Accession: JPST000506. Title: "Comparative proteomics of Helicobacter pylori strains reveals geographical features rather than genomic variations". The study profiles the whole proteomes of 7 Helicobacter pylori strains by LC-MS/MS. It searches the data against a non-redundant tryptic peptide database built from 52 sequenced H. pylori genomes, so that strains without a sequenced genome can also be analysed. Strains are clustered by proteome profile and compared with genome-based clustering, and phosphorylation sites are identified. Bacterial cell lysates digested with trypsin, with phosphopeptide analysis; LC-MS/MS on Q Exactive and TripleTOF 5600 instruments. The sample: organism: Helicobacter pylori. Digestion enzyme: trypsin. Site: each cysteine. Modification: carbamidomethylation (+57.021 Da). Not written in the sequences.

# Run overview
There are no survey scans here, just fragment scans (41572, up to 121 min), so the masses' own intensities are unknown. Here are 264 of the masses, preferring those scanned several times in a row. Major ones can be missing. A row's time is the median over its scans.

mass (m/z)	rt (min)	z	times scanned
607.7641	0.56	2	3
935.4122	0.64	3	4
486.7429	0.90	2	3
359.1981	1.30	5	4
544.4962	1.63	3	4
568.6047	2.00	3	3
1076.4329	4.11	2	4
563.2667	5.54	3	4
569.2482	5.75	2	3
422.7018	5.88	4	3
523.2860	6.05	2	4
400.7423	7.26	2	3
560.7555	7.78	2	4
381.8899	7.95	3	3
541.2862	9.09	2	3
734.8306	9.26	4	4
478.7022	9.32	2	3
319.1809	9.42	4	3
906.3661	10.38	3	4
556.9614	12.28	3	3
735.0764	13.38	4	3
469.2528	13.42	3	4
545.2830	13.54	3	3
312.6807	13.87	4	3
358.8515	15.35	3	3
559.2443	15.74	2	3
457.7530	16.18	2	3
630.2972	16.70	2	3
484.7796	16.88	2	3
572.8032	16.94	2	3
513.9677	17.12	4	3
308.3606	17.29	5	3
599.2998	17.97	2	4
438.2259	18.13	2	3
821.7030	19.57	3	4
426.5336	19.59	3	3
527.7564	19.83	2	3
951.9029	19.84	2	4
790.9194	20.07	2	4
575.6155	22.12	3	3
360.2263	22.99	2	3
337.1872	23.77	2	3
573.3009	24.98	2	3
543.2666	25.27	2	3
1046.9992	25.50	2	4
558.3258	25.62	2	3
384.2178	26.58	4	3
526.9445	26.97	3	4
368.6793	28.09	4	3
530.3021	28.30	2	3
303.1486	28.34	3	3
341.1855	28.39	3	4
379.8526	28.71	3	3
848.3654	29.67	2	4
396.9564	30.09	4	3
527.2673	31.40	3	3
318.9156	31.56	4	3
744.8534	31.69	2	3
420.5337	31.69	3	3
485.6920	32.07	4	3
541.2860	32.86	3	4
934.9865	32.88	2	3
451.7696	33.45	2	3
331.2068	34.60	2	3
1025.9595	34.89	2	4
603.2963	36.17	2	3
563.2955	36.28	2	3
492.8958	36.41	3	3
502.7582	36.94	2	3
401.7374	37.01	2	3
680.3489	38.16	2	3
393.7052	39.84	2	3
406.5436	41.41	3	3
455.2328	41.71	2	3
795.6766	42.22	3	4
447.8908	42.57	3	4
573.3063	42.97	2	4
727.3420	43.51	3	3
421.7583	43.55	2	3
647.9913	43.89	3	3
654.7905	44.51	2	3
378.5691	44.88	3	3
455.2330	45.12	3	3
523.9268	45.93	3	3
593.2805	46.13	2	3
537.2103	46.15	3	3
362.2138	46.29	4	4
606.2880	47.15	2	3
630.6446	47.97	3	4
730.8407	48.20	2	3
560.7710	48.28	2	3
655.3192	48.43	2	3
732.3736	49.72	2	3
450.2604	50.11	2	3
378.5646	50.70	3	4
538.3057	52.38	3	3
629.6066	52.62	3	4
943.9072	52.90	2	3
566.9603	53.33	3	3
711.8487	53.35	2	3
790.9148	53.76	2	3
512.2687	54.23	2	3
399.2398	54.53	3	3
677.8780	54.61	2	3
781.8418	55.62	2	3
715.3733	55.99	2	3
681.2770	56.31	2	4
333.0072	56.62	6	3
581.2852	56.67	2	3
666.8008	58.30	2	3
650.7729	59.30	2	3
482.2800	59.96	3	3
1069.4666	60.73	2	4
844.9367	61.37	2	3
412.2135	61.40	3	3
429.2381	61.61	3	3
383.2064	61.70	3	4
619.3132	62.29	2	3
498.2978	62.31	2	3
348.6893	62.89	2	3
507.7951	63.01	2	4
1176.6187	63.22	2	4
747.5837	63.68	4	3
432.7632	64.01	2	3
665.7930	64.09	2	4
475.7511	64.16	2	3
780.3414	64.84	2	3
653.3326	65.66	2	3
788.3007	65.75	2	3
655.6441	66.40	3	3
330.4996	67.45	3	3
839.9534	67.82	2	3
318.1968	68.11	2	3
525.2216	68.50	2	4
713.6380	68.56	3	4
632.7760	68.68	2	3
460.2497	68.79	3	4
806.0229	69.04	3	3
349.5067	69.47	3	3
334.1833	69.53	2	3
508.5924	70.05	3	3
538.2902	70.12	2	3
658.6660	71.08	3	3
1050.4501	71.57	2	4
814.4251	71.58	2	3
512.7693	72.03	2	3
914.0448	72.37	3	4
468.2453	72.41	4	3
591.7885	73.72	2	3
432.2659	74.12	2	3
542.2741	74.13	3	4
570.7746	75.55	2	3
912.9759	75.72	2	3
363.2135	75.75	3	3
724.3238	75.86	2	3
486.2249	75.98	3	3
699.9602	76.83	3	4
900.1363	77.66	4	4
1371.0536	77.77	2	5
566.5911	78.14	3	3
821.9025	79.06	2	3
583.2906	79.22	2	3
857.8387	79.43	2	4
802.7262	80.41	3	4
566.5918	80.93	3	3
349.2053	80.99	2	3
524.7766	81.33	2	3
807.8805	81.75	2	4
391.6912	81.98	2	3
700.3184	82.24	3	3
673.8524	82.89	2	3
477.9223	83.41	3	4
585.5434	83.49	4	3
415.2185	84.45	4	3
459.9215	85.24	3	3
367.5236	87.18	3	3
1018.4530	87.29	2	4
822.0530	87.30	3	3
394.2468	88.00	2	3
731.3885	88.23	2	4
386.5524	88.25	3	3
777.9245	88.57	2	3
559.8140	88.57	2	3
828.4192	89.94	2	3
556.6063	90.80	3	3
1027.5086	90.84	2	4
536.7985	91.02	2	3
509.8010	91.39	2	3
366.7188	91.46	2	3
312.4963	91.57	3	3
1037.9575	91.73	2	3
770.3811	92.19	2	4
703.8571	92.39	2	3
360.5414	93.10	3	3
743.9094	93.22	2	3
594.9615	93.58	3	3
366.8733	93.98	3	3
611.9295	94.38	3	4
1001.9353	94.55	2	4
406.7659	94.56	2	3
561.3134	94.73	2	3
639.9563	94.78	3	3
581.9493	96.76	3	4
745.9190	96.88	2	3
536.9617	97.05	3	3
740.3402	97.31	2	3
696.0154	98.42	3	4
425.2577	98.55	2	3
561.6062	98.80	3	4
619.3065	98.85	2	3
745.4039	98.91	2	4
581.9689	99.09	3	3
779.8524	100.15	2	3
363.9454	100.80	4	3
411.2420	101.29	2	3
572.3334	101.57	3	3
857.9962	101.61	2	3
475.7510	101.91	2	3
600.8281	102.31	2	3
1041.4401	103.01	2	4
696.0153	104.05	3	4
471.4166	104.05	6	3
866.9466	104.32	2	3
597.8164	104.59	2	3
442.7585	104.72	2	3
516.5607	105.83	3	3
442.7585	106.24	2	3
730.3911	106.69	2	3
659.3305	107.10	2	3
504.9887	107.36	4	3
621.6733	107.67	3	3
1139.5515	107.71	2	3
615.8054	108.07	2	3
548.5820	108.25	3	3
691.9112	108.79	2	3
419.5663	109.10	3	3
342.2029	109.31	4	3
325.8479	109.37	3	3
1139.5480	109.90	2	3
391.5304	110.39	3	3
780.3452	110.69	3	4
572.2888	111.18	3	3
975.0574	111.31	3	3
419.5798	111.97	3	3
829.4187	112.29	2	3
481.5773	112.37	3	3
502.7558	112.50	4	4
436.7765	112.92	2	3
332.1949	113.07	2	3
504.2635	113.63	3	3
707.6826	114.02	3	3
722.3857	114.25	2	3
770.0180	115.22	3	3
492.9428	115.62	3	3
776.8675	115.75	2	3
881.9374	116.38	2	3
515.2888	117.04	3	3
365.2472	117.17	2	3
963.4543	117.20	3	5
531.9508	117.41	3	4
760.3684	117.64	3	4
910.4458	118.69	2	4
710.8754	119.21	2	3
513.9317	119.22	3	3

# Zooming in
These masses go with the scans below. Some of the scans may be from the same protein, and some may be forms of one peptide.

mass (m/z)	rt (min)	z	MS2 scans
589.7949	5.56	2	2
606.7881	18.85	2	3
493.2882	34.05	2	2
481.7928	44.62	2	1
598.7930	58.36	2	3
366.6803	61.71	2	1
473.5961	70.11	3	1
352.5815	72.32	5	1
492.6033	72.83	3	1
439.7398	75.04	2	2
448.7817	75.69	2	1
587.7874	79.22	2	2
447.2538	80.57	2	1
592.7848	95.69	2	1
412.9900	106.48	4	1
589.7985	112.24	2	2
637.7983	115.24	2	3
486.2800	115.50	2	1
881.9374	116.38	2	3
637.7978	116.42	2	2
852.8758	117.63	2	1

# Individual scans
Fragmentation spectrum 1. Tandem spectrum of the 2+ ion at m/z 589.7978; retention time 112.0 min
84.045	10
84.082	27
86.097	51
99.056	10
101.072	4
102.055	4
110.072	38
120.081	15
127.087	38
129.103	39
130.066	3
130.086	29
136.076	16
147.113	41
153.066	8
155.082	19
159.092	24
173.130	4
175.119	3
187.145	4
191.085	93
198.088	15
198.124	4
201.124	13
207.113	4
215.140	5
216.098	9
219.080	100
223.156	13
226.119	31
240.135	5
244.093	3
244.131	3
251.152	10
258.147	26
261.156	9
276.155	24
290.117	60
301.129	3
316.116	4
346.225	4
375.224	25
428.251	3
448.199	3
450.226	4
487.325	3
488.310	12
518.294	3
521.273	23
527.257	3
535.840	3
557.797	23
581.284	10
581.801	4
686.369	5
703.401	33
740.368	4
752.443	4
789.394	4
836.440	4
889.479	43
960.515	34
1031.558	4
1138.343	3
Peak annotations: 147.11 [y1 +K], 276.16 [y2 +E], 375.22 [y3 +V], 488.31 [y4 +L], 703.40 [y6 +NT], 889.48 [y7 +W], 960.52 [y8 +A], 1031.56 [y9 +A], 219.08 [b2 +M(ox)A], 290.12 [b3 +A], 129.10 [y1-18], 130.09 [y1-17], 258.15 [y2-18], 686.37 [y6-17], 155.08 [b2-64], 226.12 [b3-64], 191.09 [a2], 557.80 [precursor-64(2+)], 581.28 [precursor-17(2+)], 187.15 [internal TL-28], 198.09 [internal NT-18], 215.14 [internal TL], 216.10 [internal NT], 301.13 [internal WN], 428.25 [internal NTLV], 84.05 [immonium E-18], 84.08 [immonium K-17], 86.10 [immonium L/I], 102.06 [immonium E], 159.09 [immonium W]
Best candidate: M(ox)AAWNTLVEK [99%]
Source protein: CTP synthase (pyrG, Q9ZM99)

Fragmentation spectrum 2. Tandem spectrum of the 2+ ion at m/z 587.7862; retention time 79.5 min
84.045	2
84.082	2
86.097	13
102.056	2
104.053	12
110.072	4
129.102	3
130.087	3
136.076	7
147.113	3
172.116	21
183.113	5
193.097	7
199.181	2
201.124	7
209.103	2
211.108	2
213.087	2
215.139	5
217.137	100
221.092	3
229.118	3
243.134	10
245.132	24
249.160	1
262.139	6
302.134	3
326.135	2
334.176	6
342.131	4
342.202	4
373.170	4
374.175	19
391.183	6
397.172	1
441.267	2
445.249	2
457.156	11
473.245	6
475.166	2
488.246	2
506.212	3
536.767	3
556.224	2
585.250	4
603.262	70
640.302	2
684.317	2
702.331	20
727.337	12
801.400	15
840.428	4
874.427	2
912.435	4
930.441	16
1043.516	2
Peak annotations: 147.11 [y1 +K], 262.14 [y2 +D], 391.18 [y3 +E], 506.21 [y4 +D], 603.26 [y5 +P], 302.13 [y5(2+)], 702.33 [y6 +V], 801.40 [y7 +V], 930.44 [y8 +E], 245.13 [b2 +ML], 374.18 [b3 +E], 473.25 [b4 +V], 129.10 [y1-18], 130.09 [y1-17], 373.17 [y3-18], 585.25 [y5-18], 684.32 [y6-18], 912.44 [y8-18], 217.14 [a2], 445.25 [a4], 201.12 [internal EV-28], 211.11 [internal EV-18], 213.09 [internal PD], 215.14 [internal LE-28], 229.12 [internal EV], 243.13 [internal LE], 342.13 [internal PDE], 342.20 [internal LEV], 457.16 [internal PDED], 84.05 [immonium E-18], 84.08 [immonium K-17], 86.10 [immonium L/I], 102.06 [immonium E], 104.05 [immonium M]
Best candidate: MLEVVPDEDK [99%]
Source protein: Flagellar M-ring protein (fliF, A0A7K1NYT6)

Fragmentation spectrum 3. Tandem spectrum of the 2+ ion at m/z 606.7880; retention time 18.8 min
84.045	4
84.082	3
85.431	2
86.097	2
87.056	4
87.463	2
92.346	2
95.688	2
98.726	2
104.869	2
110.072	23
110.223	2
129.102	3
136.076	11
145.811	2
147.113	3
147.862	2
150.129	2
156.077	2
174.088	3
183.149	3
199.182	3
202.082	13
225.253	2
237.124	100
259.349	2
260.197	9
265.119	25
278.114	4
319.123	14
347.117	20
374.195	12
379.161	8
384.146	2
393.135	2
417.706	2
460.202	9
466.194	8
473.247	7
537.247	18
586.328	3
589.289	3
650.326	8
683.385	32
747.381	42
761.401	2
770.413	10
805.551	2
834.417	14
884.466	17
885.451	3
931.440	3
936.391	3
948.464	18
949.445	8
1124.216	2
Peak annotations: 537.25 [y5], 650.33 [y6 +L], 747.38 [y7 +P], 374.20 [y7(2+)], 834.42 [y8 +S], 417.71 [y8(2+)], 948.46 [y9 +N], 265.12 [b2 +TY], 379.16 [b3 +N], 466.19 [b4 +S], 473.25 [y5-64], 586.33 [y6-64], 683.39 [y7-64], 770.41 [y8-64], 884.47 [y9-64], 931.44 [y9-17], 237.12 [a2], 174.09 [internal NS-28], 202.08 [internal NS], 278.11 [internal YN], 86.10 [immonium L/I], 87.06 [immonium N], 136.08 [immonium Y]
Best candidate: TYNSPLGGTM(ox)R [99%]
Source protein: CTP synthase (pyrG, Q9ZM99)

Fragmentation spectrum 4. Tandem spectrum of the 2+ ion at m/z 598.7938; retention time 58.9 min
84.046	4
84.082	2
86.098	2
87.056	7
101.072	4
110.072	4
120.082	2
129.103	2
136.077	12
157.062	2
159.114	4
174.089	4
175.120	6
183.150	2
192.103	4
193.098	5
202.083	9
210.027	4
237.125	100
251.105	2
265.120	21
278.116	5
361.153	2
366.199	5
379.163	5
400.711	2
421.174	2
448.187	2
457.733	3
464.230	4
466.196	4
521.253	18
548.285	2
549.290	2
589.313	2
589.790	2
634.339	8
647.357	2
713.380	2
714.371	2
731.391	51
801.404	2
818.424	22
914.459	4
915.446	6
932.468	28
Against scan 3, this peptide measures about 15.99 Da lighter. Recurring here: scan 3's b2, b3 and b4. Moved by the same mass, divided by the ion's charge: scan 3's y5 to 521.25, y6 to 634.34, y7 to 731.39, y7(2+) to 366.20, y8 to 818.42.
Peak annotations: 175.12 [y1 +R], 464.23 [y4 +GTM], 521.25 [y5 +G], 634.34 [y6 +L], 731.39 [y7 +P], 366.20 [y7(2+)], 818.42 [y8 +S], 932.47 [y9 +N], 265.12 [b2 +TY], 379.16 [b3 +N], 466.20 [b4 +S], 713.38 [y7-18], 714.37 [y7-17], 801.40 [y8-17], 400.71 [y8-18(2+)], 914.46 [y9-18], 915.45 [y9-17], 457.73 [y9-18(2+)], 361.15 [b3-18], 448.19 [b4-18], 237.13 [a2], 589.79 [precursor-18(2+)], 174.09 [internal NS-28], 202.08 [internal NS], 278.12 [internal YN], 86.10 [immonium L/I], 87.06 [immonium N], 136.08 [immonium Y]
Best candidate: TYNSPLGGTMR [90%]
Source protein: CTP synthase (pyrG, Q9ZM99)

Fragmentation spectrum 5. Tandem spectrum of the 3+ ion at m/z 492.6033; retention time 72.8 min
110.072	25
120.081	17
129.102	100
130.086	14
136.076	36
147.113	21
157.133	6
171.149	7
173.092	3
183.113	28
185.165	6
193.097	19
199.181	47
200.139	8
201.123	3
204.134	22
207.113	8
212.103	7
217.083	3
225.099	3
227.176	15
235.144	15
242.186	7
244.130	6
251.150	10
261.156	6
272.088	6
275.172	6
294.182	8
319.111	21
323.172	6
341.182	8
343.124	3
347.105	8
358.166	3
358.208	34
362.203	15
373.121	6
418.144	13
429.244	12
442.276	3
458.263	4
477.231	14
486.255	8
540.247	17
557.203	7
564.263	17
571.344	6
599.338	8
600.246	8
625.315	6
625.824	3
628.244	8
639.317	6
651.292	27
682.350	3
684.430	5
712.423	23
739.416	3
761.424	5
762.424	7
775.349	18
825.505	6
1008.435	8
Peak annotations: 204.13 [y2 +KG], 275.17 [y3 +A], 362.20 [y4 +S], 477.23 [y5 +D], 564.26 [y6 +S], 651.29 [y7 +S], 1008.44 [y10 +DEI], 625.32 [y12(2+) +IK], 227.18 [b2 +LL], 712.42 [b6], 825.51 [b7 +I], 173.09 [y4-17(2+)], 199.18 [a2], 684.43 [a6], 486.26 [internal IKDE]
Best candidate: LLIKDEISSDSAKG [99%]
Source protein: Flagellar M-ring protein (fliF, A0A7K1NYT6)

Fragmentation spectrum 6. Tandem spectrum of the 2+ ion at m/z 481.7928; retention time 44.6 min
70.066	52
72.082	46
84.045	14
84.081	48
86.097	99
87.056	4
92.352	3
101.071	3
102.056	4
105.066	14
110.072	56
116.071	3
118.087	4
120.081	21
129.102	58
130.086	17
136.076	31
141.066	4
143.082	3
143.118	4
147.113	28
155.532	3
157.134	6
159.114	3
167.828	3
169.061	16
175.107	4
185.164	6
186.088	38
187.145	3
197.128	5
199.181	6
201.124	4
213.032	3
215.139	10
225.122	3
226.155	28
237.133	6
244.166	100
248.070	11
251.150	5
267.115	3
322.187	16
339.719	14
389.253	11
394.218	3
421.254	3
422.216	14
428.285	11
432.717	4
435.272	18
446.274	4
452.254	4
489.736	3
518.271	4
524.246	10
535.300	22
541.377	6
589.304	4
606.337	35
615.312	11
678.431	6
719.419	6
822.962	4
Peak annotations: 147.11 [y1 +K], 244.17 [y2 +P], 428.29 [y4 +AI], 541.38 [y5 +I], 678.43 [y6 +H], 339.72 [y6(2+)], 389.25 [y7(2+) +V], 446.27 [y8(2+) +N], 186.09 [b2 +AN], 422.22 [b4 +VH], 535.30 [b5 +I], 606.34 [b6 +A], 719.42 [b7 +I], 129.10 [y1-18], 130.09 [y1-17], 226.16 [y2-18], 169.06 [b2-17], 518.27 [b5-17], 589.30 [b6-17], 394.22 [a4], 237.13 [internal VH], 251.15 [internal HI], 322.19 [internal HIA], 421.25 [internal VHIA], 435.27 [internal HIAI], 70.07 [immonium P], 72.08 [immonium V], 84.08 [immonium K-17], 86.10 [immonium L/I], 87.06 [immonium N], 110.07 [immonium H]
Best candidate: ANVHIAIPK [99%]
Source protein: Flagellar M-ring protein (fliF, A0A7K1NYT6)

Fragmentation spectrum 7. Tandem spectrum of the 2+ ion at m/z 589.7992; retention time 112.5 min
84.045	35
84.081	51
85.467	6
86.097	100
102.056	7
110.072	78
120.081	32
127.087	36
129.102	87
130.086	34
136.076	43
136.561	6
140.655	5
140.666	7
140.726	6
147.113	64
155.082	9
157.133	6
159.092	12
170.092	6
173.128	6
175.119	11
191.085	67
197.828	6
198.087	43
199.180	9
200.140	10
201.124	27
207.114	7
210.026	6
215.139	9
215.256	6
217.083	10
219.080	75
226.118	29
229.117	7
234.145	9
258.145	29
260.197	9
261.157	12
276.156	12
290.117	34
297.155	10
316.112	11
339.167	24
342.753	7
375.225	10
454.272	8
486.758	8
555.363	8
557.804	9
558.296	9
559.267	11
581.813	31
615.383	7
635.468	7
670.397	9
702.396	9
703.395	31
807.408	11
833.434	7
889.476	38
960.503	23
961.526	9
The same precursor as scan 1. The peaks in common include scan 1's b2, b3, y1, y2, y3, y6 and y7.
Peak annotations: 147.11 [y1 +K], 276.16 [y2 +E], 375.23 [y3 +V], 703.40 [y6 +NTL], 889.48 [y7 +W], 219.08 [b2 +M(ox)A], 290.12 [b3 +A], 129.10 [y1-18], 130.09 [y1-17], 258.15 [y2-18], 155.08 [b2-64], 226.12 [b3-64], 191.09 [a2], 84.05 [immonium E-18], 84.08 [immonium K-17], 86.10 [immonium L/I], 102.06 [immonium E], 159.09 [immonium W]
Best candidate: M(ox)AAWNTLVEK [99%]
Source protein: CTP synthase (pyrG, Q9ZM99)

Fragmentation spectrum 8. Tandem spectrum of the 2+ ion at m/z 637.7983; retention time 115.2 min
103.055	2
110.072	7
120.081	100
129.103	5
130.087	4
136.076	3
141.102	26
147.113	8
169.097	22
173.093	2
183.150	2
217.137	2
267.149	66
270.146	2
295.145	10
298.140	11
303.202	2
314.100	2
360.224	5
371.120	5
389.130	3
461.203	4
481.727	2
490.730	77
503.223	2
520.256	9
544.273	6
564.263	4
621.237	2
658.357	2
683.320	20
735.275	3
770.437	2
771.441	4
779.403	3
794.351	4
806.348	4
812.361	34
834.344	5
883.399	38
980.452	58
Peak annotations: 147.11 [y1 +K], 303.20 [y3 +GV], 360.22 [y4 +G], 520.26 [y5 +C], 683.32 [y6 +Y], 812.36 [y7 +E], 883.40 [y8 +A], 980.45 [y9 +P], 490.73 [y9(2+)], 564.26 [y10(2+) +F], 295.15 [b2 +FF], 129.10 [y1-18], 130.09 [y1-17], 503.22 [y5-17], 794.35 [y7-18], 481.73 [y9-18(2+)], 267.15 [a2], 141.10 [internal PA-28], 169.10 [internal PA], 298.14 [internal PAE], 461.20 [internal PAEY], 621.24 [internal PAEYC], 120.08 [immonium F], 136.08 [immonium Y]
Best candidate: FFPAEYCGGVK [99%]
Source protein: 2-dehydro-3-deoxy-phosphogluconate aldolase (BB451_04835, A0AB73R6F6)

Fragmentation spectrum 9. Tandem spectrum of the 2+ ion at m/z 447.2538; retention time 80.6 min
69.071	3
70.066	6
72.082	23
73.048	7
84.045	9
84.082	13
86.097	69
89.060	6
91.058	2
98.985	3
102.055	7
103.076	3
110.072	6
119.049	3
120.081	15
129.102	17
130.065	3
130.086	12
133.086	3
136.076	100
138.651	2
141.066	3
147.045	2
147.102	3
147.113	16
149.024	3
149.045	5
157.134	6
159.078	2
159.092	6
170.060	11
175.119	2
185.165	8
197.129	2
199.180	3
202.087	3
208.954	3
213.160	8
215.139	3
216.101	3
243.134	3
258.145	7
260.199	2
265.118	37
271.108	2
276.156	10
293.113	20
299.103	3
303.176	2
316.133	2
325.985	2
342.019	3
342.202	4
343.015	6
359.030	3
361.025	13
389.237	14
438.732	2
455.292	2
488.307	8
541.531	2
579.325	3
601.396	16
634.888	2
Peak annotations: 147.11 [y1 +K], 276.16 [y2 +E], 389.24 [y3 +L], 488.31 [y4 +V], 601.40 [y5 +I], 293.11 [b2 +YE], 129.10 [y1-18], 130.09 [y1-17], 258.15 [y2-18], 265.12 [a2], 185.17 [internal IV-28], 213.16 [internal IV], 215.14 [internal EI-28], 243.13 [internal EI], 342.20 [internal EIV], 72.08 [immonium V], 84.05 [immonium E-18], 84.08 [immonium K-17], 86.10 [immonium L/I], 102.06 [immonium E], 136.08 [immonium Y]
Best candidate: YEIVLEK [85%]
Source protein: Flagellar M-ring protein (fliF, A0A7K1NYT6)

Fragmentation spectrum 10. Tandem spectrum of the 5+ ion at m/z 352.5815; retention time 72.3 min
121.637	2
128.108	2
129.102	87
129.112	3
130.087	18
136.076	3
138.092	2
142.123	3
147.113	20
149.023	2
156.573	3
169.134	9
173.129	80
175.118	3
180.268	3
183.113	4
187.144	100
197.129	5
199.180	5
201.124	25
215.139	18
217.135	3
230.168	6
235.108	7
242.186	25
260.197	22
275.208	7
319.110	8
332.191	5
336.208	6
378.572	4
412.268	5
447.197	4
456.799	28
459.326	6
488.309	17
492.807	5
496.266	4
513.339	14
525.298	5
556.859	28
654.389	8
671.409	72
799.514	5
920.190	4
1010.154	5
Peak annotations: none made
Best candidate: not identified

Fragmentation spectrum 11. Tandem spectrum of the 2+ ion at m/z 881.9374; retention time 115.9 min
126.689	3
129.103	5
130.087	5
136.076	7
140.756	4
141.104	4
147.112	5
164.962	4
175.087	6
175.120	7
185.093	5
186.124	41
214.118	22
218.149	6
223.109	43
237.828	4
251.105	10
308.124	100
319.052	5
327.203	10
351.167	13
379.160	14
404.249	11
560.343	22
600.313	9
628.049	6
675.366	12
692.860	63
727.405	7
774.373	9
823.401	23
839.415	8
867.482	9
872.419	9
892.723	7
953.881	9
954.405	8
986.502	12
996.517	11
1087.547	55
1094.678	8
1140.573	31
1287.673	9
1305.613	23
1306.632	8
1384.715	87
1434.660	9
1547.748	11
Peak annotations: none made
Best candidate: no reliable match

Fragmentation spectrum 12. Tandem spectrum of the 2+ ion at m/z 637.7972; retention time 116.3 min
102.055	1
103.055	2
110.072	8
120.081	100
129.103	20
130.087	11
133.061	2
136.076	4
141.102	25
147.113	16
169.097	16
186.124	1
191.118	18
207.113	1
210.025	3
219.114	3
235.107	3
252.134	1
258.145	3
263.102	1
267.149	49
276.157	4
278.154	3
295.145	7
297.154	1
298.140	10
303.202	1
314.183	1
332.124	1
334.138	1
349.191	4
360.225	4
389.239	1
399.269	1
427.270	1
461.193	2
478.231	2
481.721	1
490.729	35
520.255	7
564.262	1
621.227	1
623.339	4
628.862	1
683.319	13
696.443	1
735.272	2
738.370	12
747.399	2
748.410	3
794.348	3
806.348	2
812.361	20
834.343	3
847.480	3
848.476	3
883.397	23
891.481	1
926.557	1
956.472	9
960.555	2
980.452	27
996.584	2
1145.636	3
The same precursor as scan 8. Recurring here: scan 8's y4, y5, y6, y7, y8, y9, y9(2+) and y10(2+).
Peak annotations: 147.11 [y1 +K], 303.20 [y3 +GV], 360.23 [y4 +G], 520.26 [y5 +C], 683.32 [y6 +Y], 812.36 [y7 +E], 883.40 [y8 +A], 980.45 [y9 +P], 490.73 [y9(2+)], 564.26 [y10(2+) +F], 295.15 [b2 +FF], 129.10 [y1-18], 130.09 [y1-17], 794.35 [y7-18], 481.72 [y9-18(2+)], 267.15 [a2], 141.10 [internal PA-28], 169.10 [internal PA], 298.14 [internal PAE], 102.06 [immonium E], 120.08 [immonium F], 136.08 [immonium Y]
Best candidate: FFPAEYCGGVK [99%]
Source protein: 2-dehydro-3-deoxy-phosphogluconate aldolase (BB451_04835, A0AB73R6F6)
Probably mixed in: KGQIVGIVEAMK/2 at m/z 636.87, with 186.12 [b2], 278.15 [y2], 314.18 [b3], 349.19 [y3], 427.27 [b4], 478.23 [y4], 696.44 [b7]

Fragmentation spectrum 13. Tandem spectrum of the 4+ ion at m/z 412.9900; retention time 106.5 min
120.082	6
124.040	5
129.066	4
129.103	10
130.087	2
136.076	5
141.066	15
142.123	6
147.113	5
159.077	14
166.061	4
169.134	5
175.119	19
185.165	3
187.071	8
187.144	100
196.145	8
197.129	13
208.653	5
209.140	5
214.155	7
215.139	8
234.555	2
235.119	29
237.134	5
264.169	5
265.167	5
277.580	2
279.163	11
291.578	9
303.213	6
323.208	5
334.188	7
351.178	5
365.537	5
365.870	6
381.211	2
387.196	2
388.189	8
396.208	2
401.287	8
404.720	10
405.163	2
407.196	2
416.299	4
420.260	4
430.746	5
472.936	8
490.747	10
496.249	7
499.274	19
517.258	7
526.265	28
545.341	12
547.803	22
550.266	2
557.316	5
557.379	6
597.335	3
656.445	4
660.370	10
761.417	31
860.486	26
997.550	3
Peak annotations: 175.12 [y1 +R], 303.21 [y2 +K], 416.30 [y3 +I], 208.65 [y3(2+)], 545.34 [y4 +E], 660.37 [y5 +D], 761.42 [y6 +T], 381.21 [y6(2+)], 860.49 [y7 +V], 430.75 [y7(2+)], 997.55 [y8 +H], 499.27 [y8(2+)], 547.80 [y9(2+) +P], 365.54 [y9(3+)], 597.34 [y10(2+) +V], 215.14 [b2 +TI], 264.17 [y4-18(2+)], 197.13 [b2-18], 187.14 [a2], 209.14 [internal HV-28], 235.12 [internal PH], 237.13 [internal HV], 334.19 [internal VPH], 550.27 [internal PHVTD], 365.87 [y9(3+) isotope]
Best candidate: TIQIVPHVTDEIKR [99%]
Source protein: CTP synthase (pyrG, Q9ZM99)

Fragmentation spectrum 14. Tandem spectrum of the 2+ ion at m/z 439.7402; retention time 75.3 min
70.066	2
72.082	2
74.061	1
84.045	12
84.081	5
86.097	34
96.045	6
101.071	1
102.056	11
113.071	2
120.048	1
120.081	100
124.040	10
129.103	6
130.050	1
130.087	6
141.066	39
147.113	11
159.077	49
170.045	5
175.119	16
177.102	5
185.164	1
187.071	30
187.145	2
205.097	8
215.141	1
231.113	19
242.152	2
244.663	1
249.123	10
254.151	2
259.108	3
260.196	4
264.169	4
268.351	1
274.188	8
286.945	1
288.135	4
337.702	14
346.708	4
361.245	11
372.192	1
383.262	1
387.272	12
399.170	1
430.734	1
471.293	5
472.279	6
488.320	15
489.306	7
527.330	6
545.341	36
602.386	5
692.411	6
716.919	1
Peak annotations: 175.12 [y1 +R], 274.19 [y2 +V], 387.27 [y3 +L], 488.32 [y4 +T], 244.66 [y4(2+)], 545.34 [y5 +G], 692.41 [y6 +F], 346.71 [y6(2+)], 187.07 [b2 +GE], 471.29 [y4-17], 527.33 [y5-18], 264.17 [y5-18(2+)], 337.70 [y6-18(2+)], 159.08 [a2], 430.73 [precursor-18(2+)], 177.10 [internal FG-28], 187.15 [internal TL-28], 205.10 [internal FG], 215.14 [internal TL], 72.08 [immonium V], 74.06 [immonium T], 84.05 [immonium E-18], 86.10 [immonium L/I], 102.06 [immonium E], 120.08 [immonium F]
Best candidate: GEFGTLVR [99%]
Source protein: Flagellar M-ring protein (fliF, A0A7K1NYT6)

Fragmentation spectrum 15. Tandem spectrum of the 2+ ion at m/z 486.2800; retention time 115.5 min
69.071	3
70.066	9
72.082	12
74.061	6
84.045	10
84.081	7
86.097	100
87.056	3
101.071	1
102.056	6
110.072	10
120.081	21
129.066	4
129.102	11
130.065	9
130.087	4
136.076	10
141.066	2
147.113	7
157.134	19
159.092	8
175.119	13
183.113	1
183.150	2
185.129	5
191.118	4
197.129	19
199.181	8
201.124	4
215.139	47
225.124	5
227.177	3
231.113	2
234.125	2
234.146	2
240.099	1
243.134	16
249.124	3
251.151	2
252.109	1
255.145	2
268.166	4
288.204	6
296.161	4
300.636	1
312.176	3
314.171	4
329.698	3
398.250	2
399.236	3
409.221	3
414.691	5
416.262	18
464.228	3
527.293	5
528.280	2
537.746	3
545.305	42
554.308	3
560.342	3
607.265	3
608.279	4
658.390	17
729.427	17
Peak annotations: 175.12 [y1 +R], 288.20 [y2 +L], 416.26 [y3 +Q], 545.31 [y4 +E], 658.39 [y5 +L], 329.70 [y5(2+)], 729.43 [y6 +A], 243.13 [b2 +EL], 314.17 [b3 +A], 398.25 [y3-18], 399.24 [y3-17], 527.29 [y4-18], 528.28 [y4-17], 225.12 [b2-18], 296.16 [b3-18], 102.06 [a1], 215.14 [a2], 157.13 [internal LA-28], 185.13 [internal LA], 84.05 [immonium E-18], 86.10 [immonium L/I], 101.07 [immonium Q]
Best candidate: ELALEQLR [99%]
Source protein: Flagellar M-ring protein (fliF, A0A7K1NYT6)

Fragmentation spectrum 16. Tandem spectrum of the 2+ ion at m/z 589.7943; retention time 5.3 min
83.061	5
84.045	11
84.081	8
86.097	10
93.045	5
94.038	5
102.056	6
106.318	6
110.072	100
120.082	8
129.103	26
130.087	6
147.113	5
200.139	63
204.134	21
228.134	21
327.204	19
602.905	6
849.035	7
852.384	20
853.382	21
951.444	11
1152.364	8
Peak annotations: 147.11 [y1 +K], 204.13 [y2 +G], 852.38 [y8], 951.44 [y9 +V], 228.13 [b2 +NL], 327.20 [b3 +V], 129.10 [y1-18], 130.09 [y1-17], 200.14 [a2], 84.05 [immonium Q-17], 84.08 [immonium K-17], 86.10 [immonium L/I], 853.38 [y8 isotope]
Best candidate: NLVGQDGYQGK [90%]
Source protein: a variant or close relative of phosphoglycolate phosphatase (AM496_04235, A0ABD4B5U6)

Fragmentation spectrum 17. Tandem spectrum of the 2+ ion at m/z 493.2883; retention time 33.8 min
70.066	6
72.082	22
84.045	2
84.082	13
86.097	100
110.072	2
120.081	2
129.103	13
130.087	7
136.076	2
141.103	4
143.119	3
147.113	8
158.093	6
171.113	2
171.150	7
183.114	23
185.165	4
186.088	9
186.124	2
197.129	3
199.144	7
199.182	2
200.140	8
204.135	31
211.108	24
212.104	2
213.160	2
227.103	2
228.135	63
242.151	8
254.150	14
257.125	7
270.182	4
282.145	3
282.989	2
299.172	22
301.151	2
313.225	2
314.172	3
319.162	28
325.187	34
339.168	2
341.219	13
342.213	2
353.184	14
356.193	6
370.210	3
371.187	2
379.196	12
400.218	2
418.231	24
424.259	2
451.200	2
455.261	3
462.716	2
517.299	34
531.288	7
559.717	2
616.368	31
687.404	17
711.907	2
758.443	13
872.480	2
Peak annotations: 147.11 [y1 +K], 204.14 [y2 +G], 319.16 [y3 +D], 418.23 [y4 +V], 517.30 [y5 +V], 616.37 [y6 +V], 687.40 [y7 +A], 758.44 [y8 +A], 872.48 [y9 +N], 228.14 [b2 +LN], 299.17 [b3 +A], 370.21 [b4 +A], 129.10 [y1-18], 130.09 [y1-17], 186.12 [y2-18], 301.15 [y3-18], 400.22 [y4-18], 211.11 [b2-17], 282.15 [b3-17], 353.18 [b4-17], 200.14 [a2], 342.21 [a4], 143.12 [internal AV-28], 158.09 [internal NA-28], 171.11 [internal AV], 171.15 [internal VV-28], 186.09 [internal NA], 199.14 [internal VV], 242.15 [internal AAV], 257.13 [internal NAA], 270.18 [internal AVV], 314.17 [internal VVD], 341.22 [internal AAVV], 356.19 [internal NAAV], 72.08 [immonium V], 84.08 [immonium K-17], 86.10 [immonium L/I]
Best candidate: LNAAVVVDGK [99%]
Source protein: Flagellar M-ring protein (fliF, A0A7K1NYT6)

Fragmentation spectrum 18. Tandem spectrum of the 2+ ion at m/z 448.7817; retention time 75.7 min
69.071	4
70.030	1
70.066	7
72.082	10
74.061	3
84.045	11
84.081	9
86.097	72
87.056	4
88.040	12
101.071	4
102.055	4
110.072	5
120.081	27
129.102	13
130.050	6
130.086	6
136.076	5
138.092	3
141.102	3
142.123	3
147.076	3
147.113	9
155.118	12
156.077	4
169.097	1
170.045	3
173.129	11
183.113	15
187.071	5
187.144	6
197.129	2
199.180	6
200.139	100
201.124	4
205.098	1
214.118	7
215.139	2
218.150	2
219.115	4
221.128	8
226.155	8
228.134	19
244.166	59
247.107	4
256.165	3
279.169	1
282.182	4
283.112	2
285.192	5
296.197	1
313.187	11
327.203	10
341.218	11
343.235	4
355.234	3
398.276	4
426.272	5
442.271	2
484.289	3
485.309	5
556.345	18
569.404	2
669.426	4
Peak annotations: 147.11 [y1 +K], 244.17 [y2 +P], 343.24 [y3 +V], 485.31 [y5 +AA], 556.35 [y6 +A], 669.43 [y7 +I], 228.13 [b2 +NL], 341.22 [b3 +I], 129.10 [y1-18], 130.09 [y1-17], 226.16 [y2-18], 87.06 [a1], 200.14 [a2], 197.13 [internal VP], 214.12 [internal AAA], 256.17 [internal IAA], 313.19 [internal AAAV], 327.20 [internal IAAA], 70.07 [immonium P], 72.08 [immonium V], 84.08 [immonium K-17], 86.10 [immonium L/I]
Best candidate: NLIAAAVPK [99%]
Source protein: Flagellar M-ring protein (fliF, A0A7K1NYT6)

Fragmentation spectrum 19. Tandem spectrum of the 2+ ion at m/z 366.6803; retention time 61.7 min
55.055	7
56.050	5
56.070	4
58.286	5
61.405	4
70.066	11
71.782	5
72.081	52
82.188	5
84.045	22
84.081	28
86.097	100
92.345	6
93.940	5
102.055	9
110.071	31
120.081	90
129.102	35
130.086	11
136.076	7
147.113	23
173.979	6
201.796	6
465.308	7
Peak annotations: none made
Best candidate: no confident match

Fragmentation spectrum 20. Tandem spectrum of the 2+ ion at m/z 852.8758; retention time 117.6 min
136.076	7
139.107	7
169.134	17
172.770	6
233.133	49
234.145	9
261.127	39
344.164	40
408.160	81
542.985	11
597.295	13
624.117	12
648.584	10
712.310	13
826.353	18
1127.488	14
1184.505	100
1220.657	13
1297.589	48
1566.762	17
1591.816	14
Peak annotations: 597.30 [y5], 712.31 [y6 +D], 826.35 [y7 +N], 1127.49 [y10 +DSV], 1184.51 [y11 +G], 1297.59 [y12 +I], 261.13 [b2 +M(ox)L], 408.16 [b3 +M(ox)], 344.16 [b3-64], 233.13 [a2], 136.08 [immonium Y]
Best candidate: M(ox)LM(ox)IGDSVNDYESAK [99%]
Source protein: phosphoglycolate phosphatase (AM496_04235, A0ABD4B5U6)

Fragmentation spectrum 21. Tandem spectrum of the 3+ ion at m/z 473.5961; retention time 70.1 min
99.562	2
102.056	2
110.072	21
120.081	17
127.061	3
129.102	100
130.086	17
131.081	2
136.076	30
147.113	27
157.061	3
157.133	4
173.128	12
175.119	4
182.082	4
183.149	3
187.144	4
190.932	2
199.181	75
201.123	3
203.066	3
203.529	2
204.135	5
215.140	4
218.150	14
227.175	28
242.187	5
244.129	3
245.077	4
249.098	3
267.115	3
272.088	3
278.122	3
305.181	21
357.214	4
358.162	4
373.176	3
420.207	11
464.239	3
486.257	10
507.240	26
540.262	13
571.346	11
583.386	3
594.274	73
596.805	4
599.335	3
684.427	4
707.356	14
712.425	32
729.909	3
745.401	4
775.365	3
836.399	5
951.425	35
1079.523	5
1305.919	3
Relative to scan 5, the neutral mass is about 57.02 Da lighter. Shared peaks include that scan's b2 and b6. Moved by the same mass: scan 5's y2 to 147.11 (y1 here), y3 to 218.15 (y2 here), y4 to 305.18 (y3 here), y5 to 420.21 (y4 here), y6 to 507.24 (y5 here).
Peak annotations: 147.11 [y1 +K], 218.15 [y2 +A], 305.18 [y3 +S], 420.21 [y4 +D], 507.24 [y5 +S], 594.27 [y6 +S], 707.36 [y7 +I], 836.40 [y8 +E], 951.43 [y9 +D], 1079.52 [y10 +K], 540.26 [y10(2+)], 596.81 [y11(2+) +I], 227.18 [b2 +LL], 583.39 [b5 +IKD], 712.43 [b6 +E], 129.10 [y1-18], 130.09 [y1-17], 201.12 [y2-17], 199.18 [a2], 684.43 [a6], 203.07 [internal SD], 242.19 [internal IK], 244.13 [internal KD], 245.08 [internal DE], 357.21 [internal IKD], 358.16 [internal DEI], 486.26 [internal IKDE], 102.06 [immonium E]
Best candidate: LLIKDEISSDSAK [99%]
Source protein: Flagellar M-ring protein (fliF, A0A7K1NYT6)

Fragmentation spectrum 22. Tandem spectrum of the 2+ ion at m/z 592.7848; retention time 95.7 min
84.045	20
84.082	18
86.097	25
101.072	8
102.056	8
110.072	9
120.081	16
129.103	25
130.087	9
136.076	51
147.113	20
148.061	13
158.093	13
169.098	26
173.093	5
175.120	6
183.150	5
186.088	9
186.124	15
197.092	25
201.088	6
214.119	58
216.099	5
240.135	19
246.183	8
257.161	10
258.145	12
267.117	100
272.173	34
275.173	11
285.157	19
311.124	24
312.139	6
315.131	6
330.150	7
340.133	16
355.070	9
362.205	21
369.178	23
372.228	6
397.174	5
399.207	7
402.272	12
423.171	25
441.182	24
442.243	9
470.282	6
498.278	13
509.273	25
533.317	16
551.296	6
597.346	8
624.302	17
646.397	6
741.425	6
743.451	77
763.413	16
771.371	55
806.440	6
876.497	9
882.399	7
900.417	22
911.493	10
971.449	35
Peak annotations: 147.11 [y1 +K], 275.17 [y2 +Q], 362.21 [y3 +S], 509.27 [y4 +F], 624.30 [y5 +D], 771.37 [y6 +F], 900.42 [y7 +E], 971.45 [y8 +A], 214.12 [b2 +VN], 285.16 [b3 +A], 129.10 [y1-18], 130.09 [y1-17], 258.15 [y2-17], 882.40 [y7-18], 197.09 [b2-17], 397.17 [b4-17], 186.12 [a2], 257.16 [a3], 315.13 [internal NAE], 84.05 [immonium E-18], 84.08 [immonium K-17], 101.07 [immonium Q], 102.06 [immonium E], 120.08 [immonium F]
Best candidate: VNAEFDFSQK [99%]
Source protein: Flagellar M-ring protein (fliF, A0A7K1NYT6)

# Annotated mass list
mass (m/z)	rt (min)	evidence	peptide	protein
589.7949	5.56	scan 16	NLVGQDGYQGK	a variant or close relative of phosphoglycolate phosphatase (A0ABD4B5U6)
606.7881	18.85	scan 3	TYNSPLGGTM(ox)R	pyrG
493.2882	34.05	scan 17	LNAAVVVDGK	fliF
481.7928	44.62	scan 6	ANVHIAIPK	fliF
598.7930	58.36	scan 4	TYNSPLGGTMR	pyrG
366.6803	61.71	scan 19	unknown	-
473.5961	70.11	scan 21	LLIKDEISSDSAK	fliF
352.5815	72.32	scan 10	unknown	-
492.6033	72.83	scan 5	LLIKDEISSDSAKG	fliF
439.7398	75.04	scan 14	GEFGTLVR	fliF
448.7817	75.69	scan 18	NLIAAAVPK	fliF
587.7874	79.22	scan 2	MLEVVPDEDK	fliF
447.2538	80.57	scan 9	YEIVLEK	fliF
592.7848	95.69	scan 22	VNAEFDFSQK	fliF
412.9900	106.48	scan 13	TIQIVPHVTDEIKR	pyrG
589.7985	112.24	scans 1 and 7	M(ox)AAWNTLVEK	pyrG
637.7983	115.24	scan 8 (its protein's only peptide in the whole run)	FFPAEYCGGVK	2-dehydro-3-deoxy-phosphogluconate aldolase (A0AB73R6F6) (rests on one peptide)
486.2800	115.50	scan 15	ELALEQLR	fliF
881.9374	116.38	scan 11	unknown	-
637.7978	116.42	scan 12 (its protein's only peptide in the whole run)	FFPAEYCGGVK	2-dehydro-3-deoxy-phosphogluconate aldolase (A0AB73R6F6) (rests on one peptide)
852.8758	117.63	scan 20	M(ox)LM(ox)IGDSVNDYESAK	phosphoglycolate phosphatase (A0ABD4B5U6)

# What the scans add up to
- Scans 1, 3, 4, 7 and 13: 3 peptides of CTP synthase (pyrG, Q9ZM99). These scans cover residues 113-126, 274-283 and 429-439 of its 538 residues.
- Scans 2, 5, 6, 9, 14, 15, 17, 18, 21 and 22: 10 peptides of Flagellar M-ring protein (fliF, A0A7K1NYT6). These scans cover residues 155-163, 198-206, 233-240, 271-280, 356-373, 478-487, 530-536 and 554-567 of its 567 residues.
- Scans 16 and 20: 2 peptides of phosphoglycolate phosphatase (AM496_04235, A0ABD4B5U6) or of its close relatives.